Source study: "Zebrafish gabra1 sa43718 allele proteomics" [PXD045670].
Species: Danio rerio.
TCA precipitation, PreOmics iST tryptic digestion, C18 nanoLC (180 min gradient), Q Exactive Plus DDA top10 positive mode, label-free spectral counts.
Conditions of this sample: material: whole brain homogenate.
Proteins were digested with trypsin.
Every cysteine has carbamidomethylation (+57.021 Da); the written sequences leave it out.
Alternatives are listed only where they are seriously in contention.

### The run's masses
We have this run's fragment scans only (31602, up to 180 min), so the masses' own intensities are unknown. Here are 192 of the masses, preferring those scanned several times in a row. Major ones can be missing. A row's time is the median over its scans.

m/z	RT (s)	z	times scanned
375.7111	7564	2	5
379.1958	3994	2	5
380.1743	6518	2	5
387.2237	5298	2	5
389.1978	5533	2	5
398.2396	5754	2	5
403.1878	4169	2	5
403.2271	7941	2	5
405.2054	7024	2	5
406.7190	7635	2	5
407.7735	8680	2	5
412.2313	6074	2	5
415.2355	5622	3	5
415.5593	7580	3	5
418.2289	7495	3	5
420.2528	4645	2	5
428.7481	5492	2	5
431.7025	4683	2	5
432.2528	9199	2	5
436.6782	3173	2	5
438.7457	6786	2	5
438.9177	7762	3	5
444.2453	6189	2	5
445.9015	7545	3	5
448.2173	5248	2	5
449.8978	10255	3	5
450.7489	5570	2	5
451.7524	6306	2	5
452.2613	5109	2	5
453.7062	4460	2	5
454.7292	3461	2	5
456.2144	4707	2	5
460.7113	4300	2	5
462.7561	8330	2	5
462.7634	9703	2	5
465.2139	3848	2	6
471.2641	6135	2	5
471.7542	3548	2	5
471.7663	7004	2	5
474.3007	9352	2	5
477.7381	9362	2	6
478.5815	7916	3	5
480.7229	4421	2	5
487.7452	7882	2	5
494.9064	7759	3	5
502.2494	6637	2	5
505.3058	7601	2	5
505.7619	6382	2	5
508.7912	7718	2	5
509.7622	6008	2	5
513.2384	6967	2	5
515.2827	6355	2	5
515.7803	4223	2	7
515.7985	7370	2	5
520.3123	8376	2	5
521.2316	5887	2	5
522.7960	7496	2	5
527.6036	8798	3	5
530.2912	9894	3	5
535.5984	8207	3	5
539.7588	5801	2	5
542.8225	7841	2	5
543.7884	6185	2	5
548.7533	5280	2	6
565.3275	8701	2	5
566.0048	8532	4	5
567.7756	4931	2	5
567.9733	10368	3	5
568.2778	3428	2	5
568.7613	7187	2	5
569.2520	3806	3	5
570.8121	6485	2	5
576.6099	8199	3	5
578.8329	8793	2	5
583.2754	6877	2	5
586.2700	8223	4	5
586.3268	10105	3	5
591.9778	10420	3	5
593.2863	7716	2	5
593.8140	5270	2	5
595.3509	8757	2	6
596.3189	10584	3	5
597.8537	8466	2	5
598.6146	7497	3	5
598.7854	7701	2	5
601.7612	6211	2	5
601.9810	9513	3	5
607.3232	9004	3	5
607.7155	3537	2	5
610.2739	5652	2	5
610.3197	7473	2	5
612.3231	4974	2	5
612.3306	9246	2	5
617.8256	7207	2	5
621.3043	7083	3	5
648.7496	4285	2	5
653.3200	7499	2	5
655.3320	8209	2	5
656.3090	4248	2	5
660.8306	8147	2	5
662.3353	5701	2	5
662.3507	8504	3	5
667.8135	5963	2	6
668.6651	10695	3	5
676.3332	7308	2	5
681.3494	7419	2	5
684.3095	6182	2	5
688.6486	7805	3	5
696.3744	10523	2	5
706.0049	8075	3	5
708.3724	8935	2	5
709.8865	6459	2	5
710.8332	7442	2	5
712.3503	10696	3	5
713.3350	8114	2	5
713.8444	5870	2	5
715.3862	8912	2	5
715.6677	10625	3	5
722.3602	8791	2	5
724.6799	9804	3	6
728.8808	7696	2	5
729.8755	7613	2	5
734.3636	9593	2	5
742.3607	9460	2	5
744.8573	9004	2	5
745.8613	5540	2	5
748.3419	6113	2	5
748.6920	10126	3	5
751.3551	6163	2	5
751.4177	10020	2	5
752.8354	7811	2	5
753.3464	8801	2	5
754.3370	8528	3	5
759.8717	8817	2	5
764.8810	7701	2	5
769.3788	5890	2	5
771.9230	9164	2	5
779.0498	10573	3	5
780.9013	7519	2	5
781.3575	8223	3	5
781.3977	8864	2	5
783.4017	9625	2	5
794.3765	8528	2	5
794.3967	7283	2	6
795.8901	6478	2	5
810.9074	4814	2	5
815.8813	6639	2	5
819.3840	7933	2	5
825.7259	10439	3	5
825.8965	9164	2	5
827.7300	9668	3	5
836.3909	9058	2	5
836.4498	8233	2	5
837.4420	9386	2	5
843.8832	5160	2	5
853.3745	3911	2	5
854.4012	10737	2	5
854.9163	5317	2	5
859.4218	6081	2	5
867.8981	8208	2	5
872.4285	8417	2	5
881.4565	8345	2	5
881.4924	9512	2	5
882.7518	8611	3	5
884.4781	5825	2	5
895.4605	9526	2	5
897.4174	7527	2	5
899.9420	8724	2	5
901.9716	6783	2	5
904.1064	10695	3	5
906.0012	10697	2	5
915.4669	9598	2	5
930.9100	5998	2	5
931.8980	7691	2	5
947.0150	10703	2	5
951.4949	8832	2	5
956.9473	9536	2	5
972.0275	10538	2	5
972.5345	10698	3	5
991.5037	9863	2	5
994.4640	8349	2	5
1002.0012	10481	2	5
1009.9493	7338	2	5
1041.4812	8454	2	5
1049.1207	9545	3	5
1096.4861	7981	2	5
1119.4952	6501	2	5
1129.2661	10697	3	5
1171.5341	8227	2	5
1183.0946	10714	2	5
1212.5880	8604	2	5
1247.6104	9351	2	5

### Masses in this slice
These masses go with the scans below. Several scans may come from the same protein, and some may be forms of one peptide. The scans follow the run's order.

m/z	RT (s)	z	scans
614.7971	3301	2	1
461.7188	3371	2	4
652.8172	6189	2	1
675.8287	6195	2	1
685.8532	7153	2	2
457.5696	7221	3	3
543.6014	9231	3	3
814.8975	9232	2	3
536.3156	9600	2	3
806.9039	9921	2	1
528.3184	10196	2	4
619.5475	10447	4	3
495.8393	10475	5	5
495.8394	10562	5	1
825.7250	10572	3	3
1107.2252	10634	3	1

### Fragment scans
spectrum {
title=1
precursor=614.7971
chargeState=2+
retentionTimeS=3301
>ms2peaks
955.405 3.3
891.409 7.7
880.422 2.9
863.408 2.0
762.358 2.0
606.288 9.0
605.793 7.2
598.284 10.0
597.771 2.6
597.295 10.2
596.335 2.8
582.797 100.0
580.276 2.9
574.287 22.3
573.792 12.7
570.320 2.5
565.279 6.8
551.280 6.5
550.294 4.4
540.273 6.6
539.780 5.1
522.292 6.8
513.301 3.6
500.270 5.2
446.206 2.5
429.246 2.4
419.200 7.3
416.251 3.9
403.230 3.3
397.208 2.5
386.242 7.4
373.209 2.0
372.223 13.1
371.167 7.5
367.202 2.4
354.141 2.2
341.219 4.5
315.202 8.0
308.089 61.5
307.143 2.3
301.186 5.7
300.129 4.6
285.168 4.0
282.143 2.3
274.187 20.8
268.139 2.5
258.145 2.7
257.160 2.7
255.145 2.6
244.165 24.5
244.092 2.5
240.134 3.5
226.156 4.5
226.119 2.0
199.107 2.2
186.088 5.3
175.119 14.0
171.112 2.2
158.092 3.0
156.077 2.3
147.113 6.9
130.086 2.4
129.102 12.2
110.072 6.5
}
Peak annotations:
mz,ion
175.119,y_1
274.187,y_2
403.230,y_3
285.168,b_2
955.405,b_7
158.092,y_1-NH3
257.160,y_2-NH3
880.422,y_7-CH4SO
268.139,b_2-NH3
891.409,b_7-CH4SO
582.797,parent-CH4SO^2
605.793,parent-H2O^2
606.288,parent-NH3^2
110.072,imm(H)
Candidates: {"QRQHM(ox)EEVR": "99%"}
From: Apolipoprotein A-Ib (apoa1b, A0A0R4IKF0)

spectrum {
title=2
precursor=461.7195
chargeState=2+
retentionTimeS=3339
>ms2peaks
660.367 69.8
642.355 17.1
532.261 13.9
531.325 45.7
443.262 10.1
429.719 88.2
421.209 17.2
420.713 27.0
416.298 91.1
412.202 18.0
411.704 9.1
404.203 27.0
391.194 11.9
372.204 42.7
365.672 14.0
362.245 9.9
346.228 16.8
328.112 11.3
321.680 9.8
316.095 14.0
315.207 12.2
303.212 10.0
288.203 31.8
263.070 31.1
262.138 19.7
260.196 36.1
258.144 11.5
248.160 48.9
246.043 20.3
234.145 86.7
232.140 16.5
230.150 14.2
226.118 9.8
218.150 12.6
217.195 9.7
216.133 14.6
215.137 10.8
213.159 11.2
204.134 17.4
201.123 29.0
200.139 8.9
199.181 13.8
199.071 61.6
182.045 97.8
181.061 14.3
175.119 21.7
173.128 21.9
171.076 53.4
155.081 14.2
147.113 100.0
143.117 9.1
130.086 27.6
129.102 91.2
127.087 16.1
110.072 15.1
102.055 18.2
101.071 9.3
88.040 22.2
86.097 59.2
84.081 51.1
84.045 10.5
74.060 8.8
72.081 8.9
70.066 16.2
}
Peak annotations:
mz,ion
147.113,y_1
303.212,y_2
416.298,y_3
531.325,y_4
660.367,y_5
404.203,y_6^2
263.070,b_2
129.102,y_1-H2O
130.086,y_1-NH3
642.355,y_5-H2O
321.680,y_5-H2O^2
372.204,y_6-CH4SO^2
199.071,b_2-CH4SO
328.112,b_3-CH4SO
88.040,a_1
429.719,parent-CH4SO^2
84.045,imm(E-H2O)
84.081,imm(K-NH3)
86.097,imm(L/I)
102.055,imm(E)
Candidates: {"DM(ox)EDLRK": "99%"}
From: Apolipoprotein A-Ib (apoa1b, A0A0R4IKF0)

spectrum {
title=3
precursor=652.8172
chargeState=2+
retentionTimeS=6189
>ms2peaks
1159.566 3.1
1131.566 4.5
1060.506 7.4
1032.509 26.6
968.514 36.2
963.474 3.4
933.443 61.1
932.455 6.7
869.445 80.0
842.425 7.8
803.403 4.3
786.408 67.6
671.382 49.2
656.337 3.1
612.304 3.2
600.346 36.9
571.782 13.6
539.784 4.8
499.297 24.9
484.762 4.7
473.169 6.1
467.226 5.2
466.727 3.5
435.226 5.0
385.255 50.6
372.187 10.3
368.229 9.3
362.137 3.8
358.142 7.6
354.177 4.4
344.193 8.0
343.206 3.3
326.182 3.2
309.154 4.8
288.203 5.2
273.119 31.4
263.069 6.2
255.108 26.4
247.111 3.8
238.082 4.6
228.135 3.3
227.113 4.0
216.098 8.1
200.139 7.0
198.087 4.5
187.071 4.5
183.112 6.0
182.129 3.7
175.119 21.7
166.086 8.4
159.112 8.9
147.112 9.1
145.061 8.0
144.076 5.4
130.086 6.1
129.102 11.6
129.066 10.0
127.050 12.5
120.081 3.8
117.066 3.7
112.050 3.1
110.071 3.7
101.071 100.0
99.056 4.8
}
Peak annotations:
mz,ion
175.119,y_1
288.203,y_2
385.255,y_3
499.297,y_4
600.346,y_5
671.382,y_6
786.408,y_7
933.443,y_8
467.226,y_8^2
1032.509,y_9
145.061,b_2
273.119,b_3
372.187,b_4
368.229,y_3-NH3
869.445,y_8-CH4SO
435.226,y_8-CH4SO^2
968.514,y_9-CH4SO
571.782,y_10-H2O^2
127.050,b_2-H2O
255.108,b_3-H2O
354.177,b_4-H2O
117.066,a_2
344.193,a_4
187.071,internal-DA
198.087,internal-SQ-H2O
200.139,internal-QV-CO
216.098,internal-SQ
228.135,internal-QV
247.111,internal-VM(ox)
263.069,internal-M(ox)D
362.137,internal-VM(ox)D
101.071,imm(Q)
Candidates: {"GSQVM(ox)DATNPIR": "99%"}
From: Apolipoprotein A-Ib (apoa1b, A0A0R4IKF0)

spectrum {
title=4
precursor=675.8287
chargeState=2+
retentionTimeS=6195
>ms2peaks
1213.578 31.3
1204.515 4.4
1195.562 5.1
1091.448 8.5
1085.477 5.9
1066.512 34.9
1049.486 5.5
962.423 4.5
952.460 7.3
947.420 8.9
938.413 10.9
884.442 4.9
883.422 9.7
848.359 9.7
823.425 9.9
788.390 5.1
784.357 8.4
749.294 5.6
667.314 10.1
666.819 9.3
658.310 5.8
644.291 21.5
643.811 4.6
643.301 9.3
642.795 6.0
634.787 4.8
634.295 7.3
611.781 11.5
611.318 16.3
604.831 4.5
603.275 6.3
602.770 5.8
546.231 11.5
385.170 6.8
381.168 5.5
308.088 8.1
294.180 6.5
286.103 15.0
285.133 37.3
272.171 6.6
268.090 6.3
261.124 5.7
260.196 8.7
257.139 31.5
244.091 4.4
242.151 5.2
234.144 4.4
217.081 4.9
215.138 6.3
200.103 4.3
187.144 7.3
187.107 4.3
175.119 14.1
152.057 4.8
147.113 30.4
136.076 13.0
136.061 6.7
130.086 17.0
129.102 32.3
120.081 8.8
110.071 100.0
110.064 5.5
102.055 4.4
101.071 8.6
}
Peak annotations:
mz,ion
147.113,y_1
260.196,y_2
823.425,y_6
952.460,y_7
1066.512,y_8
1213.578,y_9
285.133,b_2
962.423,b_7
1091.448,b_8
546.231,b_8^2
1204.515,b_9
602.770,b_9^2
129.102,y_1-H2O
130.086,y_1-NH3
1049.486,y_8-NH3
1195.562,y_9-H2O
381.168,b_3-H2O
257.139,a_2
666.819,parent-H2O^2
667.314,parent-NH3^2
244.091,internal-NE
102.055,imm(E)
110.071,imm(H)
120.081,imm(F)
136.076,imm(Y)
603.275,b_9^2 M+1
Candidates: {"HFNEYRDELK": "99%"}
From: Apolipoprotein A-Ib (apoa1b, A0A0R4IKF0)

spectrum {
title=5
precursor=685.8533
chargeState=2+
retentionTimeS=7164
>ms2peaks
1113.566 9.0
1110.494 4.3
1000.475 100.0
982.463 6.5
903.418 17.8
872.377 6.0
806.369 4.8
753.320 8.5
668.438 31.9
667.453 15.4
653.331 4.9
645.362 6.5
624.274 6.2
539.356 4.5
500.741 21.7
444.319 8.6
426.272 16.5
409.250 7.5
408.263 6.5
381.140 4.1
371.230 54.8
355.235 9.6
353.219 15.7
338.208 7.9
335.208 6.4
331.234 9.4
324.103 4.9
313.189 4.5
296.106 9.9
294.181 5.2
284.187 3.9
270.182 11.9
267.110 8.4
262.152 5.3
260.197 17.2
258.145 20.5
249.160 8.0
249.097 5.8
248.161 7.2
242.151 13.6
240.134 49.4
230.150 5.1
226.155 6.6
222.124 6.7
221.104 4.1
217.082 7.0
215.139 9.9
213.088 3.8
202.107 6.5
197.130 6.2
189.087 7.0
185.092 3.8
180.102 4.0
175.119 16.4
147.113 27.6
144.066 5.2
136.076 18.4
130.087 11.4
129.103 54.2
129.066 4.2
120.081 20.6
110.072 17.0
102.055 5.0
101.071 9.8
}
Peak annotations:
mz,ion
147.113,y_1
248.161,y_2
806.369,y_6
903.418,y_7
1000.475,y_8
500.741,y_8^2
1113.566,y_9
258.145,b_2
371.230,b_3
129.103,y_1-H2O
130.087,y_1-NH3
982.463,y_8-H2O
240.134,b_2-H2O
353.219,b_3-H2O
102.055,a_1
230.150,a_2
753.320,internal-PPNWEE
Candidates: {"EKIPPNWEETK": "99%"}
From: Apolipoprotein A-Ib (apoa1b, A0A0R4IKF0)

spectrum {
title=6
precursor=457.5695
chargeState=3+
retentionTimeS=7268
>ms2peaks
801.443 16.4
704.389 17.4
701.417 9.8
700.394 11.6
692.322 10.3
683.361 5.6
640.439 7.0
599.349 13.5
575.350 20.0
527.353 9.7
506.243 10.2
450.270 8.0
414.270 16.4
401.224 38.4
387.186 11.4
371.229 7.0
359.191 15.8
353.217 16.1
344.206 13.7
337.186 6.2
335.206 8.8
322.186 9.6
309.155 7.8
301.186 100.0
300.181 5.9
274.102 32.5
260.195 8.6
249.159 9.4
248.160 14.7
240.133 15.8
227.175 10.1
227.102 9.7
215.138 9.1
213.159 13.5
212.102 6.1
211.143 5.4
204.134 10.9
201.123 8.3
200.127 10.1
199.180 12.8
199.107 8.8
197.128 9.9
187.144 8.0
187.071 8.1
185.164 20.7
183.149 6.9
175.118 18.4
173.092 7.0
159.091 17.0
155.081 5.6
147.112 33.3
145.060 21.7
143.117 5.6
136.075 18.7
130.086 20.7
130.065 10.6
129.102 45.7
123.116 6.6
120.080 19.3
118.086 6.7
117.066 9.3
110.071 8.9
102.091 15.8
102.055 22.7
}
The same neutral mass as scan 5, in a different charge state, but 2 min later. Recurring here: scan 5's b_3, y_1 and y_2.
Peak annotations:
mz,ion
147.112,y_1
248.160,y_2
506.243,y_4
692.322,y_5
371.229,b_3
129.102,y_1-H2O
130.086,y_1-NH3
359.191,y_3-H2O
240.133,b_2-H2O
353.217,b_3-H2O
450.270,b_4-H2O
102.055,a_1
309.155,internal-PPN
159.091,imm(W)
Candidates: {"EKIPPNWEETK": "99%"}
From: Apolipoprotein A-Ib (apoa1b, A0A0R4IKF0)
Probable co-eluting peptide: SGEIIIPGK, 2+, precursor 457.27. Ions: b_2 145.060, y_2 204.134, b_3 274.102, y_3 301.186, b_4 387.186, y_4 414.270, y_5 527.353, y_6 640.439

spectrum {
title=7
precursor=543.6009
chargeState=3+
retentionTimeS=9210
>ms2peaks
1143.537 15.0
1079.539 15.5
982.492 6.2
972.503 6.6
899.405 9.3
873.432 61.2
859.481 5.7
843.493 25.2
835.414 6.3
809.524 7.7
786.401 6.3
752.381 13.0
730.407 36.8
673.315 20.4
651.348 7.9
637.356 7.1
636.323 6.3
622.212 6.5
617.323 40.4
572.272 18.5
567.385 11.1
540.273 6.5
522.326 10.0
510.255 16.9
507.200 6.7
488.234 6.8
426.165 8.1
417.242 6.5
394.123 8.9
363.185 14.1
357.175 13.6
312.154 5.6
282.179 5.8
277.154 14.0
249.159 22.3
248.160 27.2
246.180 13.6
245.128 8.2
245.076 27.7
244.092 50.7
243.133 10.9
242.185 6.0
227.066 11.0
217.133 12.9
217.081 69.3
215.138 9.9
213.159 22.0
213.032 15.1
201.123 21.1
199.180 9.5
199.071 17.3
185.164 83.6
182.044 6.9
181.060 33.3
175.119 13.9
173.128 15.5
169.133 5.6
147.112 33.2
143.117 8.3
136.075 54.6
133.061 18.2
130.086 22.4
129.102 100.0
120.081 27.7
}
Peak annotations:
mz,ion
147.112,y_1
246.180,y_2
522.326,y_4
637.356,y_5
752.381,y_6
1143.537,y_9
572.272,y_9^2
636.323,y_10^2
245.076,b_2
129.102,y_1-H2O
130.086,y_1-NH3
835.414,y_7-CH4SO
982.492,y_8-CH4SO
1079.539,y_9-CH4SO
540.273,y_9-CH4SO^2
227.066,b_2-H2O
357.175,b_6-NH3^2
217.081,a_2
394.123,internal-DDY
622.212,internal-PFM(ox)DD
120.081,imm(F)
136.075,imm(Y)
Candidates: {"DELKPFM(ox)DDYLVK": "99%"}
From: Apolipoprotein A-Ib (apoa1b, A0A0R4IKF0)

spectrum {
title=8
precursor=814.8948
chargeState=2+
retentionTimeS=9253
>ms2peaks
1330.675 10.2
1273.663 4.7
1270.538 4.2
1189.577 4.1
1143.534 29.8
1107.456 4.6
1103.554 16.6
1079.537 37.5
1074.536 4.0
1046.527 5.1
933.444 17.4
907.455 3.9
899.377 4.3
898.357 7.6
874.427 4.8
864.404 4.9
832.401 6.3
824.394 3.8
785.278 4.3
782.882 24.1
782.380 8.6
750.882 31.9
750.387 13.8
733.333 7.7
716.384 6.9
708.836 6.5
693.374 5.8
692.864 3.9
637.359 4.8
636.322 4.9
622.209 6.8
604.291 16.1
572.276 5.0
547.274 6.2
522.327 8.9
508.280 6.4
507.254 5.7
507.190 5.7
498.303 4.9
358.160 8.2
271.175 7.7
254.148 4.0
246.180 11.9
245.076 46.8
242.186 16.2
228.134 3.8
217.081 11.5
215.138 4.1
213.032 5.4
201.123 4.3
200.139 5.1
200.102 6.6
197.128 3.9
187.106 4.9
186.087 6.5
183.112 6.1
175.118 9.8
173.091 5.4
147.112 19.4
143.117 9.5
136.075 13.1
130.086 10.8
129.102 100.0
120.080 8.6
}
Same neutral mass as scan 7, in a different charge state. Shared peaks include scan 7's b_2, y_1, y_2, y_4, y_5, y_9, y_9^2 and y_10^2.
Peak annotations:
mz,ion
147.112,y_1
246.180,y_2
522.327,y_4
637.359,y_5
1143.534,y_9
572.276,y_9^2
636.322,y_10^2
692.864,y_11^2
245.076,b_2
358.160,b_3
1107.456,b_9
1270.538,b_10
129.102,y_1-H2O
130.086,y_1-NH3
1079.537,y_9-CH4SO
733.333,b_12-NH3^2
217.081,a_2
507.190,internal-PFM(ox)D
785.278,internal-PFM(ox)DDY
120.080,imm(F)
136.075,imm(Y)
Candidates: {"DELKPFM(ox)DDYLVK": "99%"}
From: Apolipoprotein A-Ib (apoa1b, A0A0R4IKF0)

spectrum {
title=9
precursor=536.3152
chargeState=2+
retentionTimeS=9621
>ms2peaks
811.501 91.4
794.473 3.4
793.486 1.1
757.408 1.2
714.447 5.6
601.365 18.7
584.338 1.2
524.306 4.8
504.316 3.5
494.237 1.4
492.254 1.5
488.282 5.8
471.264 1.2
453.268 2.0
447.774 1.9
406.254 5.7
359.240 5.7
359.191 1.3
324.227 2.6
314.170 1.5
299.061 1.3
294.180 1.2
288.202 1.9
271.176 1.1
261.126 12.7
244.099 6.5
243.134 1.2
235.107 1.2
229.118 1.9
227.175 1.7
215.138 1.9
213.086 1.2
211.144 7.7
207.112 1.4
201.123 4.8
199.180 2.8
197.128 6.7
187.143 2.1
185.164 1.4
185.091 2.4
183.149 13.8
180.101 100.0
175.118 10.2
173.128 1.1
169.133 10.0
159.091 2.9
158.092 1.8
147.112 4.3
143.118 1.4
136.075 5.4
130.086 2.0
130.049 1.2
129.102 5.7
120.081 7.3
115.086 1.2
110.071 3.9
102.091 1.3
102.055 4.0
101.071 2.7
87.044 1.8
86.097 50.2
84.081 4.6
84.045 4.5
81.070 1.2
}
Peak annotations:
mz,ion
175.118,y_1
288.202,y_2
359.240,y_3
488.282,y_4
601.365,y_5
714.447,y_6
811.501,y_7
406.254,y_7^2
261.126,b_2
471.264,b_4
158.092,y_1-NH3
271.176,y_2-NH3
793.486,y_7-H2O
794.473,y_7-NH3
197.128,b_2-CH4SO
294.180,b_3-CH4SO
504.316,parent-CH4SO^2
183.149,internal-PI-CO
199.180,internal-IL-CO
211.144,internal-PI
215.138,internal-LE-CO
227.175,internal-IL
243.134,internal-LE
314.170,internal-LEA
324.227,internal-PIL
453.268,internal-PILE
524.306,internal-PILEA
84.045,imm(E-H2O)
86.097,imm(L/I)
102.055,imm(E)
Candidates: {"LM(ox)PILEAIR": "99%"}
From: Apolipoprotein A-Ib (apoa1b, A0A0R4IKF0)

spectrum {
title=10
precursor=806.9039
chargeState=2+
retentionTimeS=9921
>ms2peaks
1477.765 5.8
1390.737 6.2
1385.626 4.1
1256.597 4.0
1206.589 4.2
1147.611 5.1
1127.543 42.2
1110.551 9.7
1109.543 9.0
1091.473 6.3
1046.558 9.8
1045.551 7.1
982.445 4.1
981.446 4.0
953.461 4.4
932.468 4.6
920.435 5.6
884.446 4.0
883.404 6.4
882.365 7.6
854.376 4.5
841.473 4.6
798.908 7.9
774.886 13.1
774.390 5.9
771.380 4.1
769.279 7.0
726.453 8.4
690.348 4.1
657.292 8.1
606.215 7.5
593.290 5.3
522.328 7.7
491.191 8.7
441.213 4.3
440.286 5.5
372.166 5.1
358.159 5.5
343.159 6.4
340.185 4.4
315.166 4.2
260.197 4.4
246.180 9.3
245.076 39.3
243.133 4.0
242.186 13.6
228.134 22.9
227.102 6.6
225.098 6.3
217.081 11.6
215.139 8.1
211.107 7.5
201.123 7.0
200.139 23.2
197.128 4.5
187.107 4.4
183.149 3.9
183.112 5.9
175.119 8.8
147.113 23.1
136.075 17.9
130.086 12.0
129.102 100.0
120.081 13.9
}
Compared with scan 8, this peptide measures about 15.98 Da lighter. The peaks in common include that scan's b_2, b_3, y_1, y_2 and y_4. Moved by the same mass: that scan's b_9 to 1091.473, y_9 to 1127.543.
Peak annotations:
mz,ion
147.113,y_1
246.180,y_2
522.328,y_4
1127.543,y_9
245.076,b_2
358.159,b_3
1091.473,b_9
129.102,y_1-H2O
130.086,y_1-NH3
217.081,a_2
491.191,internal-PFMD
120.081,imm(F)
136.075,imm(Y)
Candidates: {"DELKPFMDDYLVK": "99%"}
From: Apolipoprotein A-Ib (apoa1b, A0A0R4IKF0)

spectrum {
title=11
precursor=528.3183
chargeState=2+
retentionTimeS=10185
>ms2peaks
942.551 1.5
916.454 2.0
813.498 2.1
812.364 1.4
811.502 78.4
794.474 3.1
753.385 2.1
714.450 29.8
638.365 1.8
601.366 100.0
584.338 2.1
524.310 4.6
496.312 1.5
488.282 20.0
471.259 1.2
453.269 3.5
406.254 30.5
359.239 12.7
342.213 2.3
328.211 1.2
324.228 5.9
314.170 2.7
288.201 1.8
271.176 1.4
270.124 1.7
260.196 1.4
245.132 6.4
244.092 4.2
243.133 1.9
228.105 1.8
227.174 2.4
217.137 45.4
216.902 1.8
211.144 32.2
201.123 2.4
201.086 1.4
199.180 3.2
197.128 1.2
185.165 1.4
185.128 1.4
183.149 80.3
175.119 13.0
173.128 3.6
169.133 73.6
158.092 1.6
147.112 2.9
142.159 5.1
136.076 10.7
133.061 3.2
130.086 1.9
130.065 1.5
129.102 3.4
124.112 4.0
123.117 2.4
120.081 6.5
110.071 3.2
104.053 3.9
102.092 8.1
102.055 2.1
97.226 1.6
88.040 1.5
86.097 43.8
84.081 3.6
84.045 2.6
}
Compared with scan 9, the neutral mass is about 15.99 Da lighter. Recurring here: that scan's y_1, y_2, y_3, y_4, y_5, y_6, y_7 and y_7^2. Shifted by that mass: scan 9's b_2 to 245.132.
Peak annotations:
mz,ion
175.119,y_1
288.201,y_2
359.239,y_3
488.282,y_4
601.366,y_5
714.450,y_6
811.502,y_7
406.254,y_7^2
942.551,y_8
245.132,b_2
158.092,y_1-NH3
271.176,y_2-NH3
342.213,y_3-NH3
471.259,y_4-NH3
584.338,y_5-NH3
794.474,y_7-NH3
217.137,a_2
183.149,internal-PI-CO
185.128,internal-AI
199.180,internal-IL-CO
201.086,internal-EA
211.144,internal-PI
227.174,internal-IL
243.133,internal-LE
314.170,internal-LEA
324.228,internal-PIL
453.269,internal-PILE
524.310,internal-PILEA
84.045,imm(E-H2O)
86.097,imm(L/I)
102.055,imm(E)
104.053,imm(M)
Candidates: {"LMPILEAIR": "99%"}
From: Apolipoprotein A-Ib (apoa1b, A0A0R4IKF0)

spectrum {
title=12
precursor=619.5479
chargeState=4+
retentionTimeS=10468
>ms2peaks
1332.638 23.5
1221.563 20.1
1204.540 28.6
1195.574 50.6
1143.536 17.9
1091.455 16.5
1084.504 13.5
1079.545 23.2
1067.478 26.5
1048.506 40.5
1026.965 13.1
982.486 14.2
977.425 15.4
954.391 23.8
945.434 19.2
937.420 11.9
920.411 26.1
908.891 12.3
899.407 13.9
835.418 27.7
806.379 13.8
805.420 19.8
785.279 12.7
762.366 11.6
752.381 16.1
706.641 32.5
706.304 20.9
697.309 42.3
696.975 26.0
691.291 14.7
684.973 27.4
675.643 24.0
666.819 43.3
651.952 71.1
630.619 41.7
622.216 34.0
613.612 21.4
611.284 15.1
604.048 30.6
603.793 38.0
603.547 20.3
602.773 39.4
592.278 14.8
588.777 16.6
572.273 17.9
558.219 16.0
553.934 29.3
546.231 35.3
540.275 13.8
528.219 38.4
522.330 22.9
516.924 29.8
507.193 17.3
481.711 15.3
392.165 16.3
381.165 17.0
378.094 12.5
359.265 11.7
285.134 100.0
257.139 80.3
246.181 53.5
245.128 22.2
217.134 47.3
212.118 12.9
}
Against scan 7, this peptide measures about 846.38 Da heavier. Shared peaks include scan 7's y_2, y_4, y_6, y_9 and y_9^2. Shifted by that mass: that scan's b_2 to 1091.455 (b_8 here).
Peak annotations:
mz,ion
246.181,y_2
359.265,y_3
522.330,y_4
752.381,y_6
1143.536,y_9
572.273,y_9^2
285.134,b_2
528.219,b_4
691.291,b_5
481.711,b_7^2
1091.455,b_8
546.231,b_8^2
1204.540,b_9
602.773,b_9^2
1332.638,b_10
666.819,b_10^2
613.612,b_14^3
977.425,b_15^2
651.952,b_15^3
706.304,b_16^3
835.418,y_7-CH4SO
982.486,y_8-CH4SO
1079.545,y_9-CH4SO
540.275,y_9-CH4SO^2
806.379,y_13-NH3^2
381.165,b_3-H2O
257.139,a_2
603.547,parent-CH4SO^4
217.134,internal-PF-CO
245.128,internal-PF
378.094,internal-M(ox)DD
392.165,internal-PFM(ox)
507.193,internal-PFM(ox)D
622.216,internal-PFM(ox)DD
785.279,internal-PFM(ox)DDY
603.793,parent-CH4SO^4 M+1
604.048,parent-CH4SO^4 M+2
706.641,b_16^3 M+1
Candidates: {"HFNEYRDELKPFM(ox)DDYLVK": "99%"}
From: Apolipoprotein A-Ib (apoa1b, A0A0R4IKF0)

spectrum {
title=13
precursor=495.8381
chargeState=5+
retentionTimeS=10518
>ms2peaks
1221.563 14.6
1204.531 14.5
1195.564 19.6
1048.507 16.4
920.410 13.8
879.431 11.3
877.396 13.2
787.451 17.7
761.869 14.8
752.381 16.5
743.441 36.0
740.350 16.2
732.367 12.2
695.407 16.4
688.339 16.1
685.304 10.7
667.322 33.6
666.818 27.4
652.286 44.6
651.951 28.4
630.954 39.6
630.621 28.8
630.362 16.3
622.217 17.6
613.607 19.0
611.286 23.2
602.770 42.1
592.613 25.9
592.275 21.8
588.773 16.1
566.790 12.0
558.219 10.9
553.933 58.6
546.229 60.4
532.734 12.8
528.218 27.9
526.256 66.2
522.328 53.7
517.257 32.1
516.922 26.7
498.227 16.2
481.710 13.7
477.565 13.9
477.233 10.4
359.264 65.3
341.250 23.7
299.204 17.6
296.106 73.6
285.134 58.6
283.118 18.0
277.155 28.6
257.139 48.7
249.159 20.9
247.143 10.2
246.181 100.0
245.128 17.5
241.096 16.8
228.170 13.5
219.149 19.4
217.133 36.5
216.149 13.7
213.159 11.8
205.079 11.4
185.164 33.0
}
Same neutral mass as scan 12, in a different charge state. Recurring here: that scan's b_9^2, b_10^2, b_14^3, b_15^3, y_2, y_3, y_4 and y_6.
Peak annotations:
mz,ion
246.181,y_2
359.264,y_3
522.328,y_4
752.381,y_6
285.134,b_2
528.218,b_4
481.710,b_7^2
546.229,b_8^2
1204.531,b_9
602.770,b_9^2
666.818,b_10^2
477.233,b_11^3
526.256,b_12^3
613.607,b_14^3
651.951,b_15^3
228.170,y_2-H2O
257.139,a_2
622.217,internal-PFM(ox)DD
477.565,b_11^3 M+1
652.286,b_15^3 M+1
667.322,b_10^2 M+1
Candidates: {"HFNEYRDELKPFM(ox)DDYLVK": "99%"}
From: Apolipoprotein A-Ib (apoa1b, A0A0R4IKF0)

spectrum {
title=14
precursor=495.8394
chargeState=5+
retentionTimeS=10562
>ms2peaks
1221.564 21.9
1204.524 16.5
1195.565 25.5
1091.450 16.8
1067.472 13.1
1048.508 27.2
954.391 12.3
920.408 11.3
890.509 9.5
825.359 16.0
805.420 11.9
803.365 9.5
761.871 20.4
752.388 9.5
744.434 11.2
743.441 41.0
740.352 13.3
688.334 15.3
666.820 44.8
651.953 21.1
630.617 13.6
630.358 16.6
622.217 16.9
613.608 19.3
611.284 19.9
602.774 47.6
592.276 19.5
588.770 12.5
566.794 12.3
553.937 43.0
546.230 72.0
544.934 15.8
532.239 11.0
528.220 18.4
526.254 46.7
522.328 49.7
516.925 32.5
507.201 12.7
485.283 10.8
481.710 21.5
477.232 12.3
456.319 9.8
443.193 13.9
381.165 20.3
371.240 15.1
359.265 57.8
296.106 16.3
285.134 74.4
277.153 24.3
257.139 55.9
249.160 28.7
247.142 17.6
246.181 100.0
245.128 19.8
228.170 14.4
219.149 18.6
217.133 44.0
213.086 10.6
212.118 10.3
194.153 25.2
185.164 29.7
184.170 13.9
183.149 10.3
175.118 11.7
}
The same neutral mass as scan 12, in a different charge state, but 2 min later. Recurring here: scan 12's b_9^2, b_10^2, b_14^3, b_15^3, y_2, y_3, y_4 and y_6.
Peak annotations:
mz,ion
246.181,y_2
359.265,y_3
522.328,y_4
752.388,y_6
285.134,b_2
528.220,b_4
481.710,b_7^2
1091.450,b_8
546.230,b_8^2
1204.524,b_9
602.774,b_9^2
666.820,b_10^2
477.232,b_11^3
526.254,b_12^3
613.608,b_14^3
651.953,b_15^3
228.170,y_2-H2O
381.165,b_3-H2O
257.139,a_2
217.133,internal-PF-CO
245.128,internal-PF
249.160,internal-YL-CO
277.153,internal-YL
622.217,internal-PFM(ox)DD
Candidates: {"HFNEYRDELKPFM(ox)DDYLVK": "99%"}
From: Apolipoprotein A-Ib (apoa1b, A0A0R4IKF0)

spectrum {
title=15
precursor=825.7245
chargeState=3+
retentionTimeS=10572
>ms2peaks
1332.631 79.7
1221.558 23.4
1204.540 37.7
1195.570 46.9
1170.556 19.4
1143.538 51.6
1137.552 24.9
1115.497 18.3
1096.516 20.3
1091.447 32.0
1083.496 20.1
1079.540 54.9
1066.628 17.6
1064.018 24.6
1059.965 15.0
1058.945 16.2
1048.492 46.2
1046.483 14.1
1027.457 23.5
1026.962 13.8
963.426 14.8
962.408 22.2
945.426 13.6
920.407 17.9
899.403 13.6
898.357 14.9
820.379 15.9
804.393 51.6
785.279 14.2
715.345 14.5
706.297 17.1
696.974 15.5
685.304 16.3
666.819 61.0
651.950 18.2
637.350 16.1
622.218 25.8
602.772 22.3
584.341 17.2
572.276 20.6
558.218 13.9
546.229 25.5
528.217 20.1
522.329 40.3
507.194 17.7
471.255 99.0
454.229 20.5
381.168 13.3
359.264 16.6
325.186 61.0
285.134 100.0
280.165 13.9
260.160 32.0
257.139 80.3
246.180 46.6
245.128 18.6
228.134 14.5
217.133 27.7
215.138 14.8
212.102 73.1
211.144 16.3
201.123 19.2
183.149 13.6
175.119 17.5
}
The same neutral mass as scan 13, at another charge. The peaks in common include scan 13's b_4, b_8^2, b_9, b_9^2, b_10^2, y_2, y_3 and y_4.
Peak annotations:
mz,ion
246.180,y_2
359.264,y_3
522.329,y_4
637.350,y_5
1046.483,y_8
1143.538,y_9
572.276,y_9^2
285.134,b_2
528.217,b_4
962.408,b_7
1091.447,b_8
546.229,b_8^2
1204.540,b_9
602.772,b_9^2
1332.631,b_10
666.819,b_10^2
715.345,b_11^2
1058.945,b_16^2
1115.497,b_17^2
1079.540,y_9-CH4SO
381.168,b_3-H2O
257.139,a_2
804.393,parent-CH4SO^3
217.133,internal-PF-CO
245.128,internal-PF
622.218,internal-PFM(ox)DD
785.279,internal-PFM(ox)DDY
Candidates: {"HFNEYRDELKPFM(ox)DDYLVK": "99%"}
From: Apolipoprotein A-Ib (apoa1b, A0A0R4IKF0)

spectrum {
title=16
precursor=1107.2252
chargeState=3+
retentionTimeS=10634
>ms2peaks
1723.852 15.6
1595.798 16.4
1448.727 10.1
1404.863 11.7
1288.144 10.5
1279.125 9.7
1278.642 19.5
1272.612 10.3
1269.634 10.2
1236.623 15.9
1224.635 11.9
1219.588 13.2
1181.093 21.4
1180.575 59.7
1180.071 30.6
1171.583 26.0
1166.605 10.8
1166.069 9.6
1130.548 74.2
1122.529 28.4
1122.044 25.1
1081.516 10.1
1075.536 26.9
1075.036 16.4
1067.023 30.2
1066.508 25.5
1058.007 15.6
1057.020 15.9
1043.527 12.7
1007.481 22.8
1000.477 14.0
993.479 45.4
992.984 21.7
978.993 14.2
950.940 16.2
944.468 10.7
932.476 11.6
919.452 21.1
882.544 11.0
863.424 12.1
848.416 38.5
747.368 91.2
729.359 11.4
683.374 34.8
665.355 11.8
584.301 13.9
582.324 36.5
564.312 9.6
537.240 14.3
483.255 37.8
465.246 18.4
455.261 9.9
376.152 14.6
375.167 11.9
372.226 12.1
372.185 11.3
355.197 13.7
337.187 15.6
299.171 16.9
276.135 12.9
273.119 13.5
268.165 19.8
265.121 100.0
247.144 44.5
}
Peak annotations:
mz,ion
265.121,y_2
747.368,y_7
848.416,y_8
247.144,b_2
1224.635,b_11
1448.727,b_13
1595.798,b_14
1723.852,b_15
919.452,b_16^2
992.984,b_17^2
1130.548,b_19^2
1180.071,b_20^2
1236.623,b_21^2
375.167,y_3-H2O
376.152,y_3-NH3
683.374,y_7-CH4SO
729.359,y_7-H2O
944.468,y_9-NH3
1279.125,y_22-H2O^2
1058.007,b_18-NH3^2
1122.044,b_19-NH3^2
1278.642,b_22-NH3^2
268.165,internal-PLG
273.119,internal-GQS
276.135,internal-FQ
299.171,internal-LGQ
355.197,internal-PLGS
372.185,internal-GSQV
483.255,internal-PLGSQ
582.324,internal-PLGSQV
993.479,b_17^2 M+1
1180.575,b_20^2 M+1
Candidates: {"VFLGQSIDNLHSHFQNFFQVITPLGSQVM(ox)": "99%"}
From: Apolipoprotein A-Ib (apoa1b, A0A0R4IKF0)

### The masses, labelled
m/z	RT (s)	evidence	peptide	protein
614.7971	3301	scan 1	QRQHM(ox)EEVR	apoa1b
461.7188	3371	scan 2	DM(ox)EDLRK	apoa1b
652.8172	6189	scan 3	GSQVM(ox)DATNPIR	apoa1b
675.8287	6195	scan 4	HFNEYRDELK	apoa1b
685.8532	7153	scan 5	EKIPPNWEETK	apoa1b
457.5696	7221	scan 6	EKIPPNWEETK	apoa1b
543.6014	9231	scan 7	DELKPFM(ox)DDYLVK	apoa1b
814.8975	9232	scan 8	DELKPFM(ox)DDYLVK	apoa1b
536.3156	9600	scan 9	LM(ox)PILEAIR	apoa1b
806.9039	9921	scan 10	DELKPFMDDYLVK	apoa1b
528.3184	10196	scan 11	LMPILEAIR	apoa1b
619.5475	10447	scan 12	HFNEYRDELKPFM(ox)DDYLVK	apoa1b
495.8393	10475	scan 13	HFNEYRDELKPFM(ox)DDYLVK	apoa1b
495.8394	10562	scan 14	HFNEYRDELKPFM(ox)DDYLVK	apoa1b
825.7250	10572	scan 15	HFNEYRDELKPFM(ox)DDYLVK	apoa1b
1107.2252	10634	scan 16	VFLGQSIDNLHSHFQNFFQVITPLGSQVM(ox)	apoa1b

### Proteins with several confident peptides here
- Scans 1, 2, 3, 4, 5, 6, 7, 8, 9, 10, 11, 12, 13, 14, 15 and 16: 9 peptides of Apolipoprotein A-Ib (apoa1b, A0A0R4IKF0). These scans cover residues 64-99, 105-111, 127-154, 166-176 and 179-187 of its 257 residues.